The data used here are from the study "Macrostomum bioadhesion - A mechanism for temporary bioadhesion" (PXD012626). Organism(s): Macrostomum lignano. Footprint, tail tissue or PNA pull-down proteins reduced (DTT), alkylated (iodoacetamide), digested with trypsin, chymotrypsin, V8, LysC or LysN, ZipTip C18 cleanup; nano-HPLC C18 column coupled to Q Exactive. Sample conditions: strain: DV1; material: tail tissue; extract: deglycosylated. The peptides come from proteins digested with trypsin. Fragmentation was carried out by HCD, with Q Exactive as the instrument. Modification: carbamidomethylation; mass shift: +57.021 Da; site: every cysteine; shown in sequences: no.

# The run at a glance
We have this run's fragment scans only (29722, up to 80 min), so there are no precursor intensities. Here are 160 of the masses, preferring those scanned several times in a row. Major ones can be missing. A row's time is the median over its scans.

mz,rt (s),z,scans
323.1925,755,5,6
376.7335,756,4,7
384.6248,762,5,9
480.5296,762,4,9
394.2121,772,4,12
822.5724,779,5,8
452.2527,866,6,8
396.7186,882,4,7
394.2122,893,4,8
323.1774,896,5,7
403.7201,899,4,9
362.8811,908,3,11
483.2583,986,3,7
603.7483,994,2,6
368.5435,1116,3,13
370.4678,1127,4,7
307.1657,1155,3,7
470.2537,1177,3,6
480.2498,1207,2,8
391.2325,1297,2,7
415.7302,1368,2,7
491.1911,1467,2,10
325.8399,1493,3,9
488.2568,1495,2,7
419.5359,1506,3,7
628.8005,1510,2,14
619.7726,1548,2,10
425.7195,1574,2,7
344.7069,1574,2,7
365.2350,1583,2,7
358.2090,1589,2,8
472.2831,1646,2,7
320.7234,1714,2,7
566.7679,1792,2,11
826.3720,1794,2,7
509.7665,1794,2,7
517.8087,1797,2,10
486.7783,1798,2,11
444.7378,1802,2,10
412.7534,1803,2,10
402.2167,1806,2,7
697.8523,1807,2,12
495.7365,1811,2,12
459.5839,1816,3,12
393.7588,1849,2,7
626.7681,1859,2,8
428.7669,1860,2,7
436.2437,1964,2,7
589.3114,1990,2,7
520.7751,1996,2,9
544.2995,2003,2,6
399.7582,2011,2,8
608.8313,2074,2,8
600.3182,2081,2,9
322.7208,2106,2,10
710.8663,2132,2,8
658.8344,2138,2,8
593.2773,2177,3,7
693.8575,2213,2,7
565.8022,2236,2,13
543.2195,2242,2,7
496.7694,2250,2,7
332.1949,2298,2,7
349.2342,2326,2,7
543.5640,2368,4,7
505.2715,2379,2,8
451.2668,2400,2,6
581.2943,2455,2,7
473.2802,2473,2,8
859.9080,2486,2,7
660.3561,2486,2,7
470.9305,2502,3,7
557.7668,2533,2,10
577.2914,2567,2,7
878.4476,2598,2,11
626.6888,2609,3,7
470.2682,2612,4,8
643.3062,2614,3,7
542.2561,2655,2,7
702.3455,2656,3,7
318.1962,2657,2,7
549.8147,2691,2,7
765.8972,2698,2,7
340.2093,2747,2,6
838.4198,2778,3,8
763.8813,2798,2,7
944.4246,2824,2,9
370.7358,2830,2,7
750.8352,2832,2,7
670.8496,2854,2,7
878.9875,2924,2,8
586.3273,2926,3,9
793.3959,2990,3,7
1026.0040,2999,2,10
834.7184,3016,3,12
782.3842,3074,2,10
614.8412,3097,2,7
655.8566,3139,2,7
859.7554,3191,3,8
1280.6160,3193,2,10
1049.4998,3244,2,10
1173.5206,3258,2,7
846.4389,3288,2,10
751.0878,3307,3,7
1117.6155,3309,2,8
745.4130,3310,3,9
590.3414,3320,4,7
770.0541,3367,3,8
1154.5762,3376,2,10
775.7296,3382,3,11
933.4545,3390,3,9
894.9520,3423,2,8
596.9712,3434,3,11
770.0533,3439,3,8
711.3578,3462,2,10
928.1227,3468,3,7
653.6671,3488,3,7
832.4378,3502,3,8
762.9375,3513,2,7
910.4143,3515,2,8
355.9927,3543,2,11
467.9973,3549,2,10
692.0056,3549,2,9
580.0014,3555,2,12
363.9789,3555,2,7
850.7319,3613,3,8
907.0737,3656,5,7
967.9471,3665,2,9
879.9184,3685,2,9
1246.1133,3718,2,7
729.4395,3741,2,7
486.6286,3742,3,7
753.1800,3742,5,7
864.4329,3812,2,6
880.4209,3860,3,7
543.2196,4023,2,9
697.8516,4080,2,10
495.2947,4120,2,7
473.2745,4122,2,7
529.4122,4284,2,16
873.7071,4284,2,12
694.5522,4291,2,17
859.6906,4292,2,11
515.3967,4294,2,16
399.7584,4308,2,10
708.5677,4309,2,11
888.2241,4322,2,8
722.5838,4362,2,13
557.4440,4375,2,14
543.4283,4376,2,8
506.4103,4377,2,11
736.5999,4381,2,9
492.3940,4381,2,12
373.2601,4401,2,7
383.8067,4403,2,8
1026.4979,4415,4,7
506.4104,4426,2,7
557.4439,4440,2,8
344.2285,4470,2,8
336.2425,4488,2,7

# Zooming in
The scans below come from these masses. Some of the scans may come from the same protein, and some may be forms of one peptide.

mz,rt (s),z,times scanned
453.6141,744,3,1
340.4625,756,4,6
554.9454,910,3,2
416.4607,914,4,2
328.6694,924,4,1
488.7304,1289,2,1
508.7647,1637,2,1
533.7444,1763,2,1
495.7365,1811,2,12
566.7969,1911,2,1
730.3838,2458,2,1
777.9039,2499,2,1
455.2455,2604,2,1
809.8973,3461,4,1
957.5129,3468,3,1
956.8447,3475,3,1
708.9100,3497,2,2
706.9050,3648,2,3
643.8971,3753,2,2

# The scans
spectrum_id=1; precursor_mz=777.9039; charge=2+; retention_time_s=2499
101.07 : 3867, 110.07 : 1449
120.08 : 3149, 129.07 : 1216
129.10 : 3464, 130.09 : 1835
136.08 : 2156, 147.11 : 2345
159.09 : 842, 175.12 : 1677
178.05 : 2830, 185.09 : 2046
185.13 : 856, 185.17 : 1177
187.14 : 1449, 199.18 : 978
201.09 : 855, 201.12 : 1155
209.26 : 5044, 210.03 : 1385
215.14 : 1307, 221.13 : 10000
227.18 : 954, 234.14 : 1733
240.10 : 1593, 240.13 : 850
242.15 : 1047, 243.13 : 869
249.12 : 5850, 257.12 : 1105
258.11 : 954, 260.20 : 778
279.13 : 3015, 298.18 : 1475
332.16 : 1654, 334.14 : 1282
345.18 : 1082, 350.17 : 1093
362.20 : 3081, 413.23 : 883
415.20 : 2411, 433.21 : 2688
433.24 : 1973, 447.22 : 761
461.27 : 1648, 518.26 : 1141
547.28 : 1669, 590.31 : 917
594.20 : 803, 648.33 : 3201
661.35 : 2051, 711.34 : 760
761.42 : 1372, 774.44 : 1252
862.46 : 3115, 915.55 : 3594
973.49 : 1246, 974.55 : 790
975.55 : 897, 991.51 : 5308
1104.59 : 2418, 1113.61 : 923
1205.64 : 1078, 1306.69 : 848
Peaks accounted for: int(AG-CO) (101.07), imm F (120.08), int(AG) (129.07), y1-H2O (129.10), y1-NH3 (130.09), y1 (147.11), int(TI-CO) (187.14), y2-NH3 (201.12), int(TI) (215.14), a2 (221.13), int(IE) (243.13), b2 (249.12), b3-H2O (332.16), y4-NH3 (345.18), b3 (350.17), y4 (362.20), b4-H2O (433.21), y5 (433.24), y6 (547.28), y7 (648.33), y8 (761.42), y9 (862.46), y10-H2O (973.49), y10 (991.51), y11 (1104.59), y12 (1205.64), y13 (1306.69)
Proposed peptides:
* TFTTIETLTNAGSAK: very strong, 99%
From: Glucose-6-phosphate isomerase (BOX15_Mlig031053g1, A0A267GYV6)

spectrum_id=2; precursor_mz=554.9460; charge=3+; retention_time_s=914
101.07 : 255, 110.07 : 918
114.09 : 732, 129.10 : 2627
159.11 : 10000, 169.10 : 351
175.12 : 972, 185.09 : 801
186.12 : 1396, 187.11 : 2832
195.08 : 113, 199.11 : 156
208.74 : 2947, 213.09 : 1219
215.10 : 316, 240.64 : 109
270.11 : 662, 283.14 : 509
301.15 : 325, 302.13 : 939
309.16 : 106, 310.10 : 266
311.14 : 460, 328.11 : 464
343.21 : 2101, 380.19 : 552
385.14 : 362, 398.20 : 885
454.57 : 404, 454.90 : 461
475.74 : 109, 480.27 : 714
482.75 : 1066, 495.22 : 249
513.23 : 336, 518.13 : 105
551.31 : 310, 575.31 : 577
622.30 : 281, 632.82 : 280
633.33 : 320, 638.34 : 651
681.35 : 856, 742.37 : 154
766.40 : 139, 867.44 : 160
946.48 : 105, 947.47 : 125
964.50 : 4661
Peaks accounted for: imm Q (101.07), imm H (110.07), a2 (159.11), b2-H2O (169.10), y1 (175.12), int(DP-CO) (185.09), int(GK) (186.12), b2 (187.11), int(PT) (199.11), int(DP) (213.09), int(VD) (215.10), y4++ (240.64), int(PDG) (270.11), int(DGK) (301.15), b3 (302.13), int(DPD) (328.11), y3 (343.21), int(DPDG) (385.14), int(PDGK) (398.20), y13+++ (454.57), y13+++ isotope (454.90), y4 (480.27), y9++ (482.75), y5 (551.31), y11++ (575.31), int(PTQSAH) (622.30), y12++ (632.82), y12++ isotope (633.33), y6 (638.34), y13++ (681.35), y7 (766.40), y8 (867.44), y9-H2O (946.48), y9-NH3 (947.47), y9 (964.50)
Proposed peptides:
* SVDPDGKPTQSAHPAR: very strong, 99%
From: Peptidyl-prolyl cis-trans isomerase NIMA-interacting 4 (A0A1I8JP35)

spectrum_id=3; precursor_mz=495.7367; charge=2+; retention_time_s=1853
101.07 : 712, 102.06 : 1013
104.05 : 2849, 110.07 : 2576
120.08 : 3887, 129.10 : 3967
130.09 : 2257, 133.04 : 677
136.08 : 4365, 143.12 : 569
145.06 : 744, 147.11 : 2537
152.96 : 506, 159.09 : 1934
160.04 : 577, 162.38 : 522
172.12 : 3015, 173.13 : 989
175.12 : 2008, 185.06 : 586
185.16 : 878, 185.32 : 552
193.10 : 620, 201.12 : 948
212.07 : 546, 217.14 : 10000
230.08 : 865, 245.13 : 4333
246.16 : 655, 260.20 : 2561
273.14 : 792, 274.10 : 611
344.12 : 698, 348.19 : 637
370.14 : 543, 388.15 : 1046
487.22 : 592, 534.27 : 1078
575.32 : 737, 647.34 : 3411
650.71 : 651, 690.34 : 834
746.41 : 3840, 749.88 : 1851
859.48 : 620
Peaks accounted for: none made
Proposed peptides: unidentified

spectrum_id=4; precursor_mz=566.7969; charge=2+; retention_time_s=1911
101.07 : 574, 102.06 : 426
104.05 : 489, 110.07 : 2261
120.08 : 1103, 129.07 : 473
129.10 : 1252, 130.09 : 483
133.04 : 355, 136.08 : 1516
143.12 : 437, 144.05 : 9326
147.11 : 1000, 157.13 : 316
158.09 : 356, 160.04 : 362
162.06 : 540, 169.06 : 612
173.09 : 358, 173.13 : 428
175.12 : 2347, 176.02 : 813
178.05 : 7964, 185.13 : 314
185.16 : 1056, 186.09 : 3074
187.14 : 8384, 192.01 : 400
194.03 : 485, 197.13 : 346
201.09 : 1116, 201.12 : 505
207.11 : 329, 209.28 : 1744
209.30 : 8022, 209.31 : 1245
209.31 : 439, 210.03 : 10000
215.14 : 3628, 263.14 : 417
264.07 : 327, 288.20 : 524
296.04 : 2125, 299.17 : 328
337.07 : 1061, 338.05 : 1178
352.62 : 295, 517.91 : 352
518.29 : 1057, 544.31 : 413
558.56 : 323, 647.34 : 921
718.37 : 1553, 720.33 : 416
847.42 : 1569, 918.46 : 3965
Peaks accounted for: imm E (102.06), y1-NH3 (158.09), y1 (175.12), a2 (187.14), b2-H2O (197.13), b2 (215.14), y2 (288.20), y4 (518.29), y5 (647.34), y6 (718.37), y7 (847.42), y8 (918.46)
Proposed peptides:
* TLAEAETELR: very strong, 99%
From: Glucose-6-phosphate isomerase (BOX15_Mlig031053g1, A0A267GYV6)

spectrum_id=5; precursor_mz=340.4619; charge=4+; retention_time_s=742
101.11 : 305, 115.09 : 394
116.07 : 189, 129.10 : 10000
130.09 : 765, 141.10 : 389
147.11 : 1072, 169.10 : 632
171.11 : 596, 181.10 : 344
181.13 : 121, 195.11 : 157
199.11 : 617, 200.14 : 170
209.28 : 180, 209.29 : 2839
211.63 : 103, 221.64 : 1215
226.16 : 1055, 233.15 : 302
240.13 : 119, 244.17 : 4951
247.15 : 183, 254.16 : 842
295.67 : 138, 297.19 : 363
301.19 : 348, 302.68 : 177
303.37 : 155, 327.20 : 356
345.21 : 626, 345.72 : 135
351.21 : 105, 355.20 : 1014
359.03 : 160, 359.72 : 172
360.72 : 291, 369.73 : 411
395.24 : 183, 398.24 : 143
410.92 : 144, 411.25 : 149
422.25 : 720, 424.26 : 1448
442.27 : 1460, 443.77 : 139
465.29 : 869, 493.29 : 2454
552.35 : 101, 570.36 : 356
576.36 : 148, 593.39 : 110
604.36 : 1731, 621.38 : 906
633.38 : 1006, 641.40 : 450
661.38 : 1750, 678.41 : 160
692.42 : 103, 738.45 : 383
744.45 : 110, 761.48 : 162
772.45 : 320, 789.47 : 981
Peaks accounted for: a1 (101.11), y1-H2O (129.10), y1-NH3 (130.09), int(PA-CO) (141.10), y1 (147.11), int(PA) (169.10), int(PT-CO) (171.11), int(PT-H2O) (181.10), int(PT) (199.11), int(AK) (200.14), y4++ (221.64), b2 (226.16), int(PAA) (240.13), y2 (244.17), int(PR) (254.16), int(PAK) (297.19), b6-NH3++ (302.68), y3-H2O (327.20), y3 (345.21), b7-NH3++ (351.21), b7++ (359.72), y7-H2O++ (360.72), y7++ (369.73), b8++ (395.24), int(AKPT) (398.24), y12+++ (410.92), y12+++ isotope (411.25), int(PRPA) (422.25), y4-H2O (424.26), y4 (442.27), int(PRPAA) (493.29), y5-H2O (552.35), y5 (570.36), a6 (593.39), b6-NH3 (604.36), b6 (621.38), y6 (641.40), y7 (738.45), a8 (761.48), b8-NH3 (772.45), b8 (789.47)
Proposed peptides:
* KPRPAAPAKPTPK: very strong, 99%
From: H15 domain-containing protein (A0A1I8J307)

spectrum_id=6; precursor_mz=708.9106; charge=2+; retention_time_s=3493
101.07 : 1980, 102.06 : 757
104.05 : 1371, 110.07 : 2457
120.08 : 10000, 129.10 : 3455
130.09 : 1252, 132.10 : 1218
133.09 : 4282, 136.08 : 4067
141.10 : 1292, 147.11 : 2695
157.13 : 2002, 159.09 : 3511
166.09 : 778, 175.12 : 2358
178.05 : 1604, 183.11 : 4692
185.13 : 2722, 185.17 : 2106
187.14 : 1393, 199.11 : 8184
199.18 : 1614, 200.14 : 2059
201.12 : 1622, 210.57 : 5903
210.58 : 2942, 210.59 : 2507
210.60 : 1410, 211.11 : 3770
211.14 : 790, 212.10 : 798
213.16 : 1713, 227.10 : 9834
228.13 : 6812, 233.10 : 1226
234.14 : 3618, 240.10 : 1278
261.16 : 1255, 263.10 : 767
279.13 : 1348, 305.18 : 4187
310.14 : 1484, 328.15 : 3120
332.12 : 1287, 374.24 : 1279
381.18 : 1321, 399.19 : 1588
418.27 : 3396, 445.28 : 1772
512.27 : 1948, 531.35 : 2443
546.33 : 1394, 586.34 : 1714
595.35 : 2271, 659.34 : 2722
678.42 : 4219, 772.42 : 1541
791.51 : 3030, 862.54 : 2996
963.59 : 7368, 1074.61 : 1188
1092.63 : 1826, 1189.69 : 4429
Peaks accounted for: imm E (102.06), imm F (120.08), y1-H2O (129.10), y1-NH3 (130.09), y1 (147.11), a2 (200.14), b2-NH3 (211.11), b2 (228.13), y2 (234.14), y3 (305.18), int(PET-H2O) (310.14), int(PET) (328.15), int(LFI) (374.24), int(PETA) (399.19), y4 (418.27), int(ALFI) (445.28), int(PETAL) (512.27), y5 (531.35), y11-H2O++ (586.34), y11++ (595.35), int(PETALF) (659.34), y6 (678.42), y7 (791.51), y8 (862.54), y9 (963.59), y10-H2O (1074.61), y10 (1092.63), y11 (1189.69)
Proposed peptides:
* LNPETALFIIASK: very strong, 99%
From: Glucose-6-phosphate isomerase (BOX15_Mlig031053g1, A0A267GYV6)

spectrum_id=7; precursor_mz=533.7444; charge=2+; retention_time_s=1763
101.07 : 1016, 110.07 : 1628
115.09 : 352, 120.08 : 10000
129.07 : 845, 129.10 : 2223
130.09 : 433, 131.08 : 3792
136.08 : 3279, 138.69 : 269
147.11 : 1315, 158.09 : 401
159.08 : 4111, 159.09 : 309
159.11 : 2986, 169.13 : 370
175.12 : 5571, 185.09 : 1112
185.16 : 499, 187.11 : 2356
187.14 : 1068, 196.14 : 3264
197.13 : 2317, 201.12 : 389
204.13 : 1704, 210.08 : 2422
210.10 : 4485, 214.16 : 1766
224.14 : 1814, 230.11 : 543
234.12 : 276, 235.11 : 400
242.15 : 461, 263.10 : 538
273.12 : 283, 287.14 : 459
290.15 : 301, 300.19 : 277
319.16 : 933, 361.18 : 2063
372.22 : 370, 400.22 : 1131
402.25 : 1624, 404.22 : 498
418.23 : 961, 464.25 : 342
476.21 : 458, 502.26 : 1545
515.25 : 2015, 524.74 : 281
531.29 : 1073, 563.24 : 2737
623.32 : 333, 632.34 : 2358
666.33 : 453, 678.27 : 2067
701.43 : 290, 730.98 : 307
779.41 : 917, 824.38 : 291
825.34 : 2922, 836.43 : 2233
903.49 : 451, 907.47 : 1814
Peaks accounted for: a1 (101.07), imm F (120.08), y1-NH3 (158.09), y1 (175.12), a2 (214.16), b2-H2O (224.14), b2 (242.15), y2-NH3 (273.12), y2 (290.15), y3 (361.18), y4 (476.21), precursor-H2O++ (524.74), y5 (563.24), y6 (678.27), y7 (825.34)
Proposed peptides:
* QLFDSDADR: very strong, 99%
From: Glucose-6-phosphate isomerase (BOX15_Mlig031053g1, A0A267GYV6)

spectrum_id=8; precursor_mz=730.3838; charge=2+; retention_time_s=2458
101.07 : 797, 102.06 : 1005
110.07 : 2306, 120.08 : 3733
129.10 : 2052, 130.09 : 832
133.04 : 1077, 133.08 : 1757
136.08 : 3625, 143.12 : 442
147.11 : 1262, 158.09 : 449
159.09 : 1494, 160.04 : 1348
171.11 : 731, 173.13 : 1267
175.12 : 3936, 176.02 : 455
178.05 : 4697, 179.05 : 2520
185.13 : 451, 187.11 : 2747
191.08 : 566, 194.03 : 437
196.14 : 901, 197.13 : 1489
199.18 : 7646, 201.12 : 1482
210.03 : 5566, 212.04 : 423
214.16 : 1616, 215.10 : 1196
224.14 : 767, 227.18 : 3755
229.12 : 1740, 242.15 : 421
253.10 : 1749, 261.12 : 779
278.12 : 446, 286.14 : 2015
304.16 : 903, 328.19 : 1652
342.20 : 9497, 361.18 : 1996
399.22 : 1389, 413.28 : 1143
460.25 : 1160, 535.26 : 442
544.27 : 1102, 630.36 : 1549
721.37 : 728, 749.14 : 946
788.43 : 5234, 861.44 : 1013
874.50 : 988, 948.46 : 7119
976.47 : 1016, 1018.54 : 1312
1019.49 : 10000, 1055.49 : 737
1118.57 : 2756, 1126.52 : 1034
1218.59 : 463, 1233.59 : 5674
Peaks accounted for: imm E (102.06), imm C(cam) (133.04), int(VA-CO) (143.12), y1-NH3 (158.09), int(VA) (171.11), y1 (175.12), int(DV-CO) (187.11), a2 (199.18), int(LD-CO) (201.12), int(DV) (215.10), b2 (227.18), int(LD) (229.12), int(DVA) (286.14), y2 (304.16), int(LDV) (328.19), b3 (342.20), y3 (361.18), int(LDVA) (399.22), y4 (460.25), y6 (630.36), y8 (788.43), y9 (948.46), y10 (1019.49), y11 (1118.57), y12 (1233.59)
Proposed peptides:
* ILDVACGTGLVGER: very strong, 99%
From: Methyltransferase domain-containing protein (BOX15_Mlig029050g1, A0A267FIN8)

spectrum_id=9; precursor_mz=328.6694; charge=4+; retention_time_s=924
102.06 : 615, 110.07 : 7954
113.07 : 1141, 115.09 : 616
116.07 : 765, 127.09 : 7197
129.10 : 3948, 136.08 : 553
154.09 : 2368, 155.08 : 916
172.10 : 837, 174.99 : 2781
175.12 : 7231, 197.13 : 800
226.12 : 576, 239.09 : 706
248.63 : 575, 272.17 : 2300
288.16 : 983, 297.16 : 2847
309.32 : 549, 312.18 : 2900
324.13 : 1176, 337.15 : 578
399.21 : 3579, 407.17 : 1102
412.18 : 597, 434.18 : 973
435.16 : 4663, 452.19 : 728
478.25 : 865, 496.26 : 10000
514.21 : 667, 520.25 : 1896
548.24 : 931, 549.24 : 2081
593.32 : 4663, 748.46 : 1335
Peaks accounted for: imm E (102.06), imm H (110.07), a2 (127.09), b2 (155.08), y1 (175.12), int(PQ) (226.12), y4++ (248.63), y5-H2O++ (288.16), y5++ (297.16), y2 (312.18), int(GEH) (324.13), y3 (399.21), int(PQGE) (412.18), int(QGEH) (452.19), y4-H2O (478.25), y4 (496.26), int(PQGEH) (549.24), y5 (593.32)
Proposed peptides:
* GPQGEHIPPSHR: very strong, 99%
From: Centrosome and spindle pole-associated protein 1 (A0A1I8FTN0)

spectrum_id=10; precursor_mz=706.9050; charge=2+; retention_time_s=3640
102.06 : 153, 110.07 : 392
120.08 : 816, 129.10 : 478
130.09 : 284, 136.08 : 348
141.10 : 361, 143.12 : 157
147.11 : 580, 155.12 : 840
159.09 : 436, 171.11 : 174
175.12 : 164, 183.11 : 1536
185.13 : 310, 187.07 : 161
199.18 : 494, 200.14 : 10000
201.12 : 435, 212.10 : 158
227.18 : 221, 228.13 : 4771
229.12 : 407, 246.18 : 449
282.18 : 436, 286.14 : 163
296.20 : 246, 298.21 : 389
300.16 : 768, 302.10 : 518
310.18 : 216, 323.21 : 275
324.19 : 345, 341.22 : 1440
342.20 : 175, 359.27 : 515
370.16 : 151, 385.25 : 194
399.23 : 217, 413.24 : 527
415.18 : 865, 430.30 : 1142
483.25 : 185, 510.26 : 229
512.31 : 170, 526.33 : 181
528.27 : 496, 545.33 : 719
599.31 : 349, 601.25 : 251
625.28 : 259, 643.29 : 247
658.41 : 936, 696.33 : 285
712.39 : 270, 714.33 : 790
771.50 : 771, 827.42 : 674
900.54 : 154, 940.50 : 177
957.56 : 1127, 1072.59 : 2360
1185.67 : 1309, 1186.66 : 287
Peaks accounted for: imm E (102.06), y1-H2O (129.10), y1-NH3 (130.09), y1 (147.11), int(AL) (185.13), int(GE) (187.07), int(LI-CO) (199.18), a2 (200.14), int(ID-CO) (201.12), int(LI) (227.18), b2 (228.13), int(ID) (229.12), y2 (246.18), int(IDG) (286.14), int(GEI) (300.16), int(DGE) (302.10), b3-H2O (323.21), b3-NH3 (324.19), b3 (341.22), int(LID) (342.20), y3 (359.27), int(LIDG) (399.23), int(GEIL) (413.24), int(IDGE) (415.18), y4 (430.30), y5 (545.33), b6-NH3 (625.28), y6 (658.41), y7 (771.50), y8 (900.54), y9 (957.56), y10 (1072.59), y11 (1185.67)
Proposed peptides:
* NLIDGEILDALVK: very strong, 99%
From: Glucose-6-phosphate isomerase (BOX15_Mlig031053g1, A0A267GYV6)

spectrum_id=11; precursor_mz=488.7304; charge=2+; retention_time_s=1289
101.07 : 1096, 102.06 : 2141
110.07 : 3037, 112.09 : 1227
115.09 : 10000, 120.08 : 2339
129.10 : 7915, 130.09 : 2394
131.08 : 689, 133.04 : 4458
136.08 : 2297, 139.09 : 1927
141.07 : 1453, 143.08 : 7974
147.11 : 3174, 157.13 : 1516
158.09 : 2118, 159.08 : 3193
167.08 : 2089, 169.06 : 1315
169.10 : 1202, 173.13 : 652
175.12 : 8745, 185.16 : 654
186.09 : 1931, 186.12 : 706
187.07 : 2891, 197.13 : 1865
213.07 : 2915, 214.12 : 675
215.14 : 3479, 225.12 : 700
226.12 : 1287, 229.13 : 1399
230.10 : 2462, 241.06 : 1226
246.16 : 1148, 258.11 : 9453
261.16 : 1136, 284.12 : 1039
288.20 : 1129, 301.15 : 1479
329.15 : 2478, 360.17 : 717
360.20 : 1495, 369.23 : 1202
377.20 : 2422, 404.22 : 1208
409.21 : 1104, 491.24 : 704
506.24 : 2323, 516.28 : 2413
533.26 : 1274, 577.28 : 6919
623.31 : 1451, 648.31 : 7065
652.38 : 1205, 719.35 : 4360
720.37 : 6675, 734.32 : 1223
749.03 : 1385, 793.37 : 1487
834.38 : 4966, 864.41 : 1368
Peaks accounted for: imm E (102.06), imm R-NH3 (112.09), a2 (115.09), b2 (143.08), y1-NH3 (158.09), int(AD-CO) (159.08), y1 (175.12), int(AD) (187.07), int(AAA) (214.12), y2-NH3 (229.13), y2 (246.16), b3 (258.11), a4 (301.15), b4 (329.15), y3 (377.20), y4 (506.24), y5 (577.28), y6 (648.31), y7 (719.35), y8 (834.38)
Proposed peptides:
* AADAAAEMAR: very strong, 99%
From: Uncharacterized protein (BOX15_Mlig010097g1, A0A267EY47)

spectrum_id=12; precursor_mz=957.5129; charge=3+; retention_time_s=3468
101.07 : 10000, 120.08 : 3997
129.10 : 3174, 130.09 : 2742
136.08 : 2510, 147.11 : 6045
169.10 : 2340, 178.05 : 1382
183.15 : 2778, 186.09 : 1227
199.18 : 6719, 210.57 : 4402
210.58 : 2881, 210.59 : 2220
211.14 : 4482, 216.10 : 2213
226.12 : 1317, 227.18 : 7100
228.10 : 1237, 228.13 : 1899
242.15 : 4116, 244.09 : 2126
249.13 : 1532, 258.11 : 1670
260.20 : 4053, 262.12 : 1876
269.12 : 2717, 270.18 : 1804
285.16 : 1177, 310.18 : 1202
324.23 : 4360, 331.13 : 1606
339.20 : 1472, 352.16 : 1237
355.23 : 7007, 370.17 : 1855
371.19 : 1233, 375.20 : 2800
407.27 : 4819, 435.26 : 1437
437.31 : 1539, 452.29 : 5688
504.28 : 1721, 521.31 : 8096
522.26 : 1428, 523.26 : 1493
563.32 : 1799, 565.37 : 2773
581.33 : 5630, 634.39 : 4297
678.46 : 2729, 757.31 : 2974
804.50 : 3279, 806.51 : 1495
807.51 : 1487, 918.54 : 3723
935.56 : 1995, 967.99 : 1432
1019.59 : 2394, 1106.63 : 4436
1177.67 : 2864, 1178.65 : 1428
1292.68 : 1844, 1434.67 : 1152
Peaks accounted for: imm Q (101.07), imm F (120.08), y1-H2O (129.10), y1-NH3 (130.09), y1 (147.11), int(PL-CO) (183.15), a2 (199.18), int(PL) (211.14), int(NT) (216.10), int(QP) (226.12), b2 (227.18), int(IN) (228.13), int(LQ) (242.15), int(QD) (244.09), int(QE) (258.11), y2 (260.20), int(NF) (262.12), int(PGN) (269.12), int(NGL) (285.16), int(PLL) (324.23), int(SQD) (331.13), int(LQP) (339.20), b3 (355.23), int(PGNT) (370.17), int(LQE) (371.19), int(INF) (375.20), y3 (407.27), b4-NH3 (435.26), b4 (452.29), y4-NH3 (504.28), y4 (521.31), b5 (565.37), int(PLLQE) (581.33), y5 (634.39), b6 (678.46), y7 (804.50), b7 (806.51), y8 (918.54), b8 (935.56), y9 (1019.59), y10 (1106.63), y11 (1177.67), y12 (1292.68)
Proposed peptides:
* ILQPLLQEPGNTGSQDASTNGLINFIK isolated at M+2: strong, 95%
From: Glucose-6-phosphate isomerase (BOX15_Mlig031053g1, A0A267GYV6)

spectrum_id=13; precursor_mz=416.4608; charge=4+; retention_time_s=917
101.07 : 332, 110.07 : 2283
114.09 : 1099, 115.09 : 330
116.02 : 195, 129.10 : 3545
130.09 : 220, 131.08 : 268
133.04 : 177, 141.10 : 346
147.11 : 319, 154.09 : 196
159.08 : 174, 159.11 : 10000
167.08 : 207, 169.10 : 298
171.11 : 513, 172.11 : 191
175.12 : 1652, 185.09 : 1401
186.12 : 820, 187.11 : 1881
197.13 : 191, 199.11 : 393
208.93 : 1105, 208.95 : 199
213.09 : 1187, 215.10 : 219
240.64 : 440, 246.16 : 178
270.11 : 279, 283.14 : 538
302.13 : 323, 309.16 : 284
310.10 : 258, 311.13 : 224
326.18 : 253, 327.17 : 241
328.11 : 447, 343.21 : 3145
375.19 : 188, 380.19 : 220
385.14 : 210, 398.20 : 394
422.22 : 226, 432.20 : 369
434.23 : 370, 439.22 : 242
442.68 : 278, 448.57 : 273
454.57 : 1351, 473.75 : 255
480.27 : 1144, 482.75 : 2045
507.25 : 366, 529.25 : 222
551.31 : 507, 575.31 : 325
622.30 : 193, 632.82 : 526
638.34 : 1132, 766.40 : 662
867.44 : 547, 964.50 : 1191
Same neutral mass as scan 2, at another charge and at about the same time. The peaks in common include scan 2's y6, y7, y8, y9, y9++, y11++, y12++ and y13+++.
Peaks accounted for: imm Q (101.07), imm H (110.07), int(SA-CO) (131.08), int(SA) (159.08), a2 (159.11), b2-H2O (169.10), int(PT-CO) (171.11), y3++ (172.11), y1 (175.12), int(DP-CO) (185.09), int(GK) (186.12), b2 (187.11), int(PT) (199.11), int(DP) (213.09), int(VD) (215.10), y4++ (240.64), y2 (246.16), int(PDG) (270.11), b3 (302.13), int(PTQ-H2O) (309.16), y3-NH3 (326.18), int(PTQ) (327.17), int(DPD) (328.11), y3 (343.21), y7-NH3++ (375.19), int(DPDG) (385.14), int(PDGK) (398.20), y12+++ (422.22), y8++ (434.23), y13+++ (454.57), y9-H2O++ (473.75), y4 (480.27), y9++ (482.75), y5 (551.31), y11++ (575.31), int(PTQSAH) (622.30), y12++ (632.82), y6 (638.34), y7 (766.40), y8 (867.44), y9 (964.50)
Proposed peptides:
* SVDPDGKPTQSAHPAR: very strong, 99%
From: Peptidyl-prolyl cis-trans isomerase NIMA-interacting 4 (A0A1I8JP35)

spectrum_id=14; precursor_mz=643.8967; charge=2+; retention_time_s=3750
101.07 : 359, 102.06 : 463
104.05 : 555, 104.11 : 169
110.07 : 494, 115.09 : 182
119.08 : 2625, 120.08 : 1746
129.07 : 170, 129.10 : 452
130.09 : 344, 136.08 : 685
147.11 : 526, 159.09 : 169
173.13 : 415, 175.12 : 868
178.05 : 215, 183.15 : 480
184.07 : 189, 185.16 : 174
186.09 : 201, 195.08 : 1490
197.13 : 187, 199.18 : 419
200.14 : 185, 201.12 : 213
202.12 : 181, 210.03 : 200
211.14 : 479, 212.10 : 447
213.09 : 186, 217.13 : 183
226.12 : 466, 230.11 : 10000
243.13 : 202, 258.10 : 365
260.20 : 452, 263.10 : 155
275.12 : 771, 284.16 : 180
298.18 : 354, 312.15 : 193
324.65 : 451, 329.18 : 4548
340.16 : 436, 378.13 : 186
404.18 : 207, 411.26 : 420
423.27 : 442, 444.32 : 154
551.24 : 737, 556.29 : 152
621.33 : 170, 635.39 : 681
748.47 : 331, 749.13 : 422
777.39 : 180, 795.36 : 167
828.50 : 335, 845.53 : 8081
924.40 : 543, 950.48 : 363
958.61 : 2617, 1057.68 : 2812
Peaks accounted for: imm Q (101.07), imm F (120.08), int(IS-CO) (173.13), y1 (175.12), int(LP-CO) (183.15), int(IS) (201.12), a2 (202.12), int(LP) (211.14), b2-H2O (212.10), b2-NH3 (213.09), b2 (230.11), int(PIS) (298.18), b3-NH3 (312.15), b3 (329.18), int(LPIS) (411.26), y7++ (423.27), y5 (635.39), y6 (748.47), y7-NH3 (828.50), y7 (845.53), y8 (958.61), y9 (1057.68)
Proposed peptides:
* TQVLPISLIFR: very strong, 99%
From: Small nuclear ribonucleoprotein E (BOX15_Mlig010011g2, A0A267EGW6)

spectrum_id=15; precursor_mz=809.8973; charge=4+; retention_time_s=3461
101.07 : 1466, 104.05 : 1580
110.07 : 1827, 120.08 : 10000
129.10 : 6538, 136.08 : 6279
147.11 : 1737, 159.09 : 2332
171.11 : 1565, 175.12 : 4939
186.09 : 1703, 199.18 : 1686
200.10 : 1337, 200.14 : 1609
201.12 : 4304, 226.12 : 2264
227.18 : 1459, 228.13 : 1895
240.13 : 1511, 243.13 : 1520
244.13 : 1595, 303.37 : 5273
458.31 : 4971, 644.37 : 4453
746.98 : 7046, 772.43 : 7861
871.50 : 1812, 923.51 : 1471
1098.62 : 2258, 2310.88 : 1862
Peaks accounted for: none made
Proposed peptides: not identified

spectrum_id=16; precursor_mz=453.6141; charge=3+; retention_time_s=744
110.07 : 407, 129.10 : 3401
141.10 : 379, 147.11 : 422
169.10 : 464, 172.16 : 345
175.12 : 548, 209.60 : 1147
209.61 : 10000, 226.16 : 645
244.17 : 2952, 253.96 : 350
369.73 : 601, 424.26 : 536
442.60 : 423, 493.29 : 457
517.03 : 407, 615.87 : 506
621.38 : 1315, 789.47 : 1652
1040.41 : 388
The same neutral mass as scan 5, at another charge and at about the same time. Recurring here: that scan's b2, b6, b8, y1, y2 and y7++.
Peaks accounted for: y1-H2O (129.10), y1 (147.11), b2 (226.16), y2 (244.17), y7++ (369.73), y4-H2O (424.26), int(PRPAA) (493.29), y12++ (615.87), b6 (621.38), b8 (789.47)
Proposed peptides:
* KPRPAAPAKPTPK: very strong, 99%
From: H15 domain-containing protein (A0A1I8J307)

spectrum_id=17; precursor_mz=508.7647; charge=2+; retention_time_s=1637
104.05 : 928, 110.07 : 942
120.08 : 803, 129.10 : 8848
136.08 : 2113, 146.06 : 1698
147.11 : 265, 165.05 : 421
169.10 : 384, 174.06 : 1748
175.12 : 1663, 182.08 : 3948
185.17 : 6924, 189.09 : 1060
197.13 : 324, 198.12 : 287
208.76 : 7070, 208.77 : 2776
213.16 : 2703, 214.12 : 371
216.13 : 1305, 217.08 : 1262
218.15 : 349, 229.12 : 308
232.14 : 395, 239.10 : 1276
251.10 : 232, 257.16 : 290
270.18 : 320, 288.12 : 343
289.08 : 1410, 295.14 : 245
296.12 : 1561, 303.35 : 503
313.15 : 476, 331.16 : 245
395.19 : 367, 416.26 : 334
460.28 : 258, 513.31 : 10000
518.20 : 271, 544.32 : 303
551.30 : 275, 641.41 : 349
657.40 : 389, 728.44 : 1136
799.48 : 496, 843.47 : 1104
Peaks accounted for: imm M (104.05), a1 (146.06), b1 (174.06), y1 (175.12), y2 (232.14), y5++ (257.16), b2 (289.08), int(DSK-H2O) (313.15), int(DSK) (331.16), y4 (416.26), y5 (513.31), y6 (641.41), y7 (728.44), y8 (843.47)
Proposed peptides:
* (+42.01)-MDSKPALGR: very strong, 99%
From: H15 domain-containing protein (A0A1I8J307)

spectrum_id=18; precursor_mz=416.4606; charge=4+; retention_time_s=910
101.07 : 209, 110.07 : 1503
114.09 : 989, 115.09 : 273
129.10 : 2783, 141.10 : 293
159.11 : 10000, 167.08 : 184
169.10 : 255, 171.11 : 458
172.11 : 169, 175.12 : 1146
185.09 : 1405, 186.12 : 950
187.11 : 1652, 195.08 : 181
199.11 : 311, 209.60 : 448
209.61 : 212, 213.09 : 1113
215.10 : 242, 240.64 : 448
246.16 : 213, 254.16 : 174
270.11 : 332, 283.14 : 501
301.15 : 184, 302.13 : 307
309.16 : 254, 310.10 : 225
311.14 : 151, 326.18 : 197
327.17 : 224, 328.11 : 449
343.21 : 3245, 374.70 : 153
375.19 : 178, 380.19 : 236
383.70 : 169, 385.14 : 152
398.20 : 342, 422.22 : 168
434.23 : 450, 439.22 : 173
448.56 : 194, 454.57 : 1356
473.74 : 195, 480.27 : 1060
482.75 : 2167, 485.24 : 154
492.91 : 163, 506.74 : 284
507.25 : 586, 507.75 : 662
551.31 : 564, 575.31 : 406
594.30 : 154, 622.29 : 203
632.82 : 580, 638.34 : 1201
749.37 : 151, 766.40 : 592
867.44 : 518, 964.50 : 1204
Same precursor as scan 13 and at about the same time. Shared peaks include that scan's y8, y8++, y9, y9++, y11++, y12++, y12+++ and y13+++.
Peaks accounted for: imm Q (101.07), imm H (110.07), a2 (159.11), b2-H2O (169.10), int(PT-CO) (171.11), y3++ (172.11), y1 (175.12), int(DP-CO) (185.09), int(GK) (186.12), b2 (187.11), int(PT) (199.11), int(DP) (213.09), int(VD) (215.10), y4++ (240.64), y2 (246.16), int(PDG) (270.11), int(DGK) (301.15), b3 (302.13), int(PTQ-H2O) (309.16), y3-NH3 (326.18), int(PTQ) (327.17), int(DPD) (328.11), y3 (343.21), y7-H2O++ (374.70), y7-NH3++ (375.19), y7++ (383.70), int(DPDG) (385.14), int(PDGK) (398.20), y12+++ (422.22), y8++ (434.23), y13+++ (454.57), y9-H2O++ (473.74), y4 (480.27), y9++ (482.75), int(PTQSA) (485.24), y14+++ (492.91), y5 (551.31), y11++ (575.31), int(PTQSAH) (622.29), y12++ (632.82), y6 (638.34), y7-NH3 (749.37), y7 (766.40), y8 (867.44), y9 (964.50)
Proposed peptides:
* SVDPDGKPTQSAHPAR: very strong, 99%
From: Peptidyl-prolyl cis-trans isomerase NIMA-interacting 4 (A0A1I8JP35)

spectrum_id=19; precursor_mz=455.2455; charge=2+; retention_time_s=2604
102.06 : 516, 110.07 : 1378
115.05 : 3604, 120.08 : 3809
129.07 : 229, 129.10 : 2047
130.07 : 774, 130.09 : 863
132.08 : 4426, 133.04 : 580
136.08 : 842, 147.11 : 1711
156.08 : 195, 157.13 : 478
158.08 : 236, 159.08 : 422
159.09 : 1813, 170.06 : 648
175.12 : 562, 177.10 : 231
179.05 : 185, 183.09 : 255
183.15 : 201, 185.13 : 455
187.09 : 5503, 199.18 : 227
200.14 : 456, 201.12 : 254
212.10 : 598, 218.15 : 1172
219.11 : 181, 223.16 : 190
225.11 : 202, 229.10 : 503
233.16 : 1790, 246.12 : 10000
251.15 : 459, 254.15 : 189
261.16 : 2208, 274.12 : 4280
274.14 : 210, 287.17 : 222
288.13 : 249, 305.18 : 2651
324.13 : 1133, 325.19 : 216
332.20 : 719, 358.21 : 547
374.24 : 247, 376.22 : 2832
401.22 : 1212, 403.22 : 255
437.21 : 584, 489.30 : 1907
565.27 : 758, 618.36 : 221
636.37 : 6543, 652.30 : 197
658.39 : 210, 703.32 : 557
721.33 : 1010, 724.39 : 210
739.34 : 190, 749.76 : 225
Peaks accounted for: imm F (120.08), y1-H2O (129.10), y1-NH3 (130.09), y1 (147.11), int(LA-CO) (157.13), int(AS) (159.08), imm W (159.09), int(LA) (185.13), y2-H2O (200.14), y2-NH3 (201.12), y2 (218.15), int(FL-CO) (233.16), a2 (246.12), int(FL) (261.16), b2 (274.12), y3-H2O (287.17), y3 (305.18), int(FLA) (332.20), y4-H2O (358.21), y4 (376.22), y7-NH3++ (403.22), y5 (489.30), y6-H2O (618.36), y6 (636.37)
Proposed peptides:
* SWFLASAK: very strong, 99%
From: Glucose-6-phosphate isomerase (BOX15_Mlig031053g1, A0A267GYV6)

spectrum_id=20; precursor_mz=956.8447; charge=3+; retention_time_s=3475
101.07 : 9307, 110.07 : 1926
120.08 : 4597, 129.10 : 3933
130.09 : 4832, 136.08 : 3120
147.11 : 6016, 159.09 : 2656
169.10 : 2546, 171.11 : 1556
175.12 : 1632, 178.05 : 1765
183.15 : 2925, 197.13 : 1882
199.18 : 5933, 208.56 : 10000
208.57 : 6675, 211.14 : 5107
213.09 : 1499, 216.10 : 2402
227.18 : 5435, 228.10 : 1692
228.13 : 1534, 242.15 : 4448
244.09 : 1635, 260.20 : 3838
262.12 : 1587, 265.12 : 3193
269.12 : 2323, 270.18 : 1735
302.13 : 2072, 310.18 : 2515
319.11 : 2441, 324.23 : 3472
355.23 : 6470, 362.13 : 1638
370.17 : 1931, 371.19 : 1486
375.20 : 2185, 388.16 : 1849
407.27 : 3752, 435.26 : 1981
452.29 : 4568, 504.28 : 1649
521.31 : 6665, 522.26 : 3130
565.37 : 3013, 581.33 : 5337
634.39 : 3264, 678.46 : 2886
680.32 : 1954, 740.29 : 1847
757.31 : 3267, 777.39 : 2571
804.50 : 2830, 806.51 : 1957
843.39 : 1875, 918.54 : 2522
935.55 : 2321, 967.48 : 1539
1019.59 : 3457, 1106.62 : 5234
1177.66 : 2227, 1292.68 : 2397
Peaks accounted for: imm Q (101.07), imm F (120.08), y1-H2O (129.10), y1-NH3 (130.09), y1 (147.11), int(GL) (171.11), int(PL-CO) (183.15), a2 (199.18), int(PL) (211.14), int(NT) (216.10), b2 (227.18), int(IN) (228.13), int(LQ) (242.15), int(QD) (244.09), y2 (260.20), int(NF) (262.12), int(PGN) (269.12), int(PLL) (324.23), b3 (355.23), int(PGNT) (370.17), int(LQE) (371.19), int(INF) (375.20), y3 (407.27), b4-NH3 (435.26), b4 (452.29), y4-NH3 (504.28), y4 (521.31), b5 (565.37), int(PLLQE) (581.33), y5 (634.39), b6 (678.46), y7 (804.50), b7 (806.51), y8 (918.54), b8 (935.55), y19++ (967.48), y9 (1019.59), y10 (1106.62), y11 (1177.66), y12 (1292.68)
Proposed peptides:
* ILQPLLQEPGNTGSQDASTNGLINFIK: very strong, 99%
From: Glucose-6-phosphate isomerase (BOX15_Mlig031053g1, A0A267GYV6)

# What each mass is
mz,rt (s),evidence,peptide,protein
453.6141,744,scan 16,KPRPAAPAKPTPK,H15 domain-containing protein (A0A1I8J307)
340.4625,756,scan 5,KPRPAAPAKPTPK,H15 domain-containing protein (A0A1I8J307)
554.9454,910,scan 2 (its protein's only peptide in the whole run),SVDPDGKPTQSAHPAR,Peptidyl-prolyl cis-trans isomerase NIMA-interacting 4 (A0A1I8JP35) (rests on one peptide)
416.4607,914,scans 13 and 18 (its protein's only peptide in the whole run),SVDPDGKPTQSAHPAR,Peptidyl-prolyl cis-trans isomerase NIMA-interacting 4 (A0A1I8JP35) (rests on one peptide)
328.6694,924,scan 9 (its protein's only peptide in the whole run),GPQGEHIPPSHR,Centrosome and spindle pole-associated protein 1 (A0A1I8FTN0) (rests on one peptide)
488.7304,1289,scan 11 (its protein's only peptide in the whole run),AADAAAEMAR,Uncharacterized protein (A0A267EY47) (rests on one peptide)
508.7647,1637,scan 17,(+42.01)-MDSKPALGR,H15 domain-containing protein (A0A1I8J307)
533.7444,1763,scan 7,QLFDSDADR,Glucose-6-phosphate isomerase (A0A267GYV6)
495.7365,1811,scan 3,unassigned,-
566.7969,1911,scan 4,TLAEAETELR,Glucose-6-phosphate isomerase (A0A267GYV6)
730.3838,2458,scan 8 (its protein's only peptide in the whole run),ILDVACGTGLVGER,Methyltransferase domain-containing protein (A0A267FIN8) (rests on one peptide)
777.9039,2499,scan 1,TFTTIETLTNAGSAK,Glucose-6-phosphate isomerase (A0A267GYV6)
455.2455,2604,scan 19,SWFLASAK,Glucose-6-phosphate isomerase (A0A267GYV6)
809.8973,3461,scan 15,unassigned,-
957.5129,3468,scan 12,ILQPLLQEPGNTGSQDASTNGLINFIK isolated at M+2,Glucose-6-phosphate isomerase (A0A267GYV6)
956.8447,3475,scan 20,ILQPLLQEPGNTGSQDASTNGLINFIK,Glucose-6-phosphate isomerase (A0A267GYV6)
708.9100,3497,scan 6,LNPETALFIIASK,Glucose-6-phosphate isomerase (A0A267GYV6)
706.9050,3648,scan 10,NLIDGEILDALVK,Glucose-6-phosphate isomerase (A0A267GYV6)
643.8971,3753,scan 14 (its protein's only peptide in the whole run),TQVLPISLIFR,Small nuclear ribonucleoprotein E (A0A267EGW6) (rests on one peptide)

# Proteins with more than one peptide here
- Scans 1, 4, 6, 7, 10, 12, 19 and 20: 7 peptides of Glucose-6-phosphate isomerase (BOX15_Mlig031053g1, A0A267GYV6). These scans cover residues 40-48, 70-82, 212-247, 454-463 and 537-563 of its 568 residues.
- Scans 5, 16 and 17: 2 peptides of H15 domain-containing protein (A0A1I8J307). These scans cover residues 1-9 and 79-91 of its 112 residues.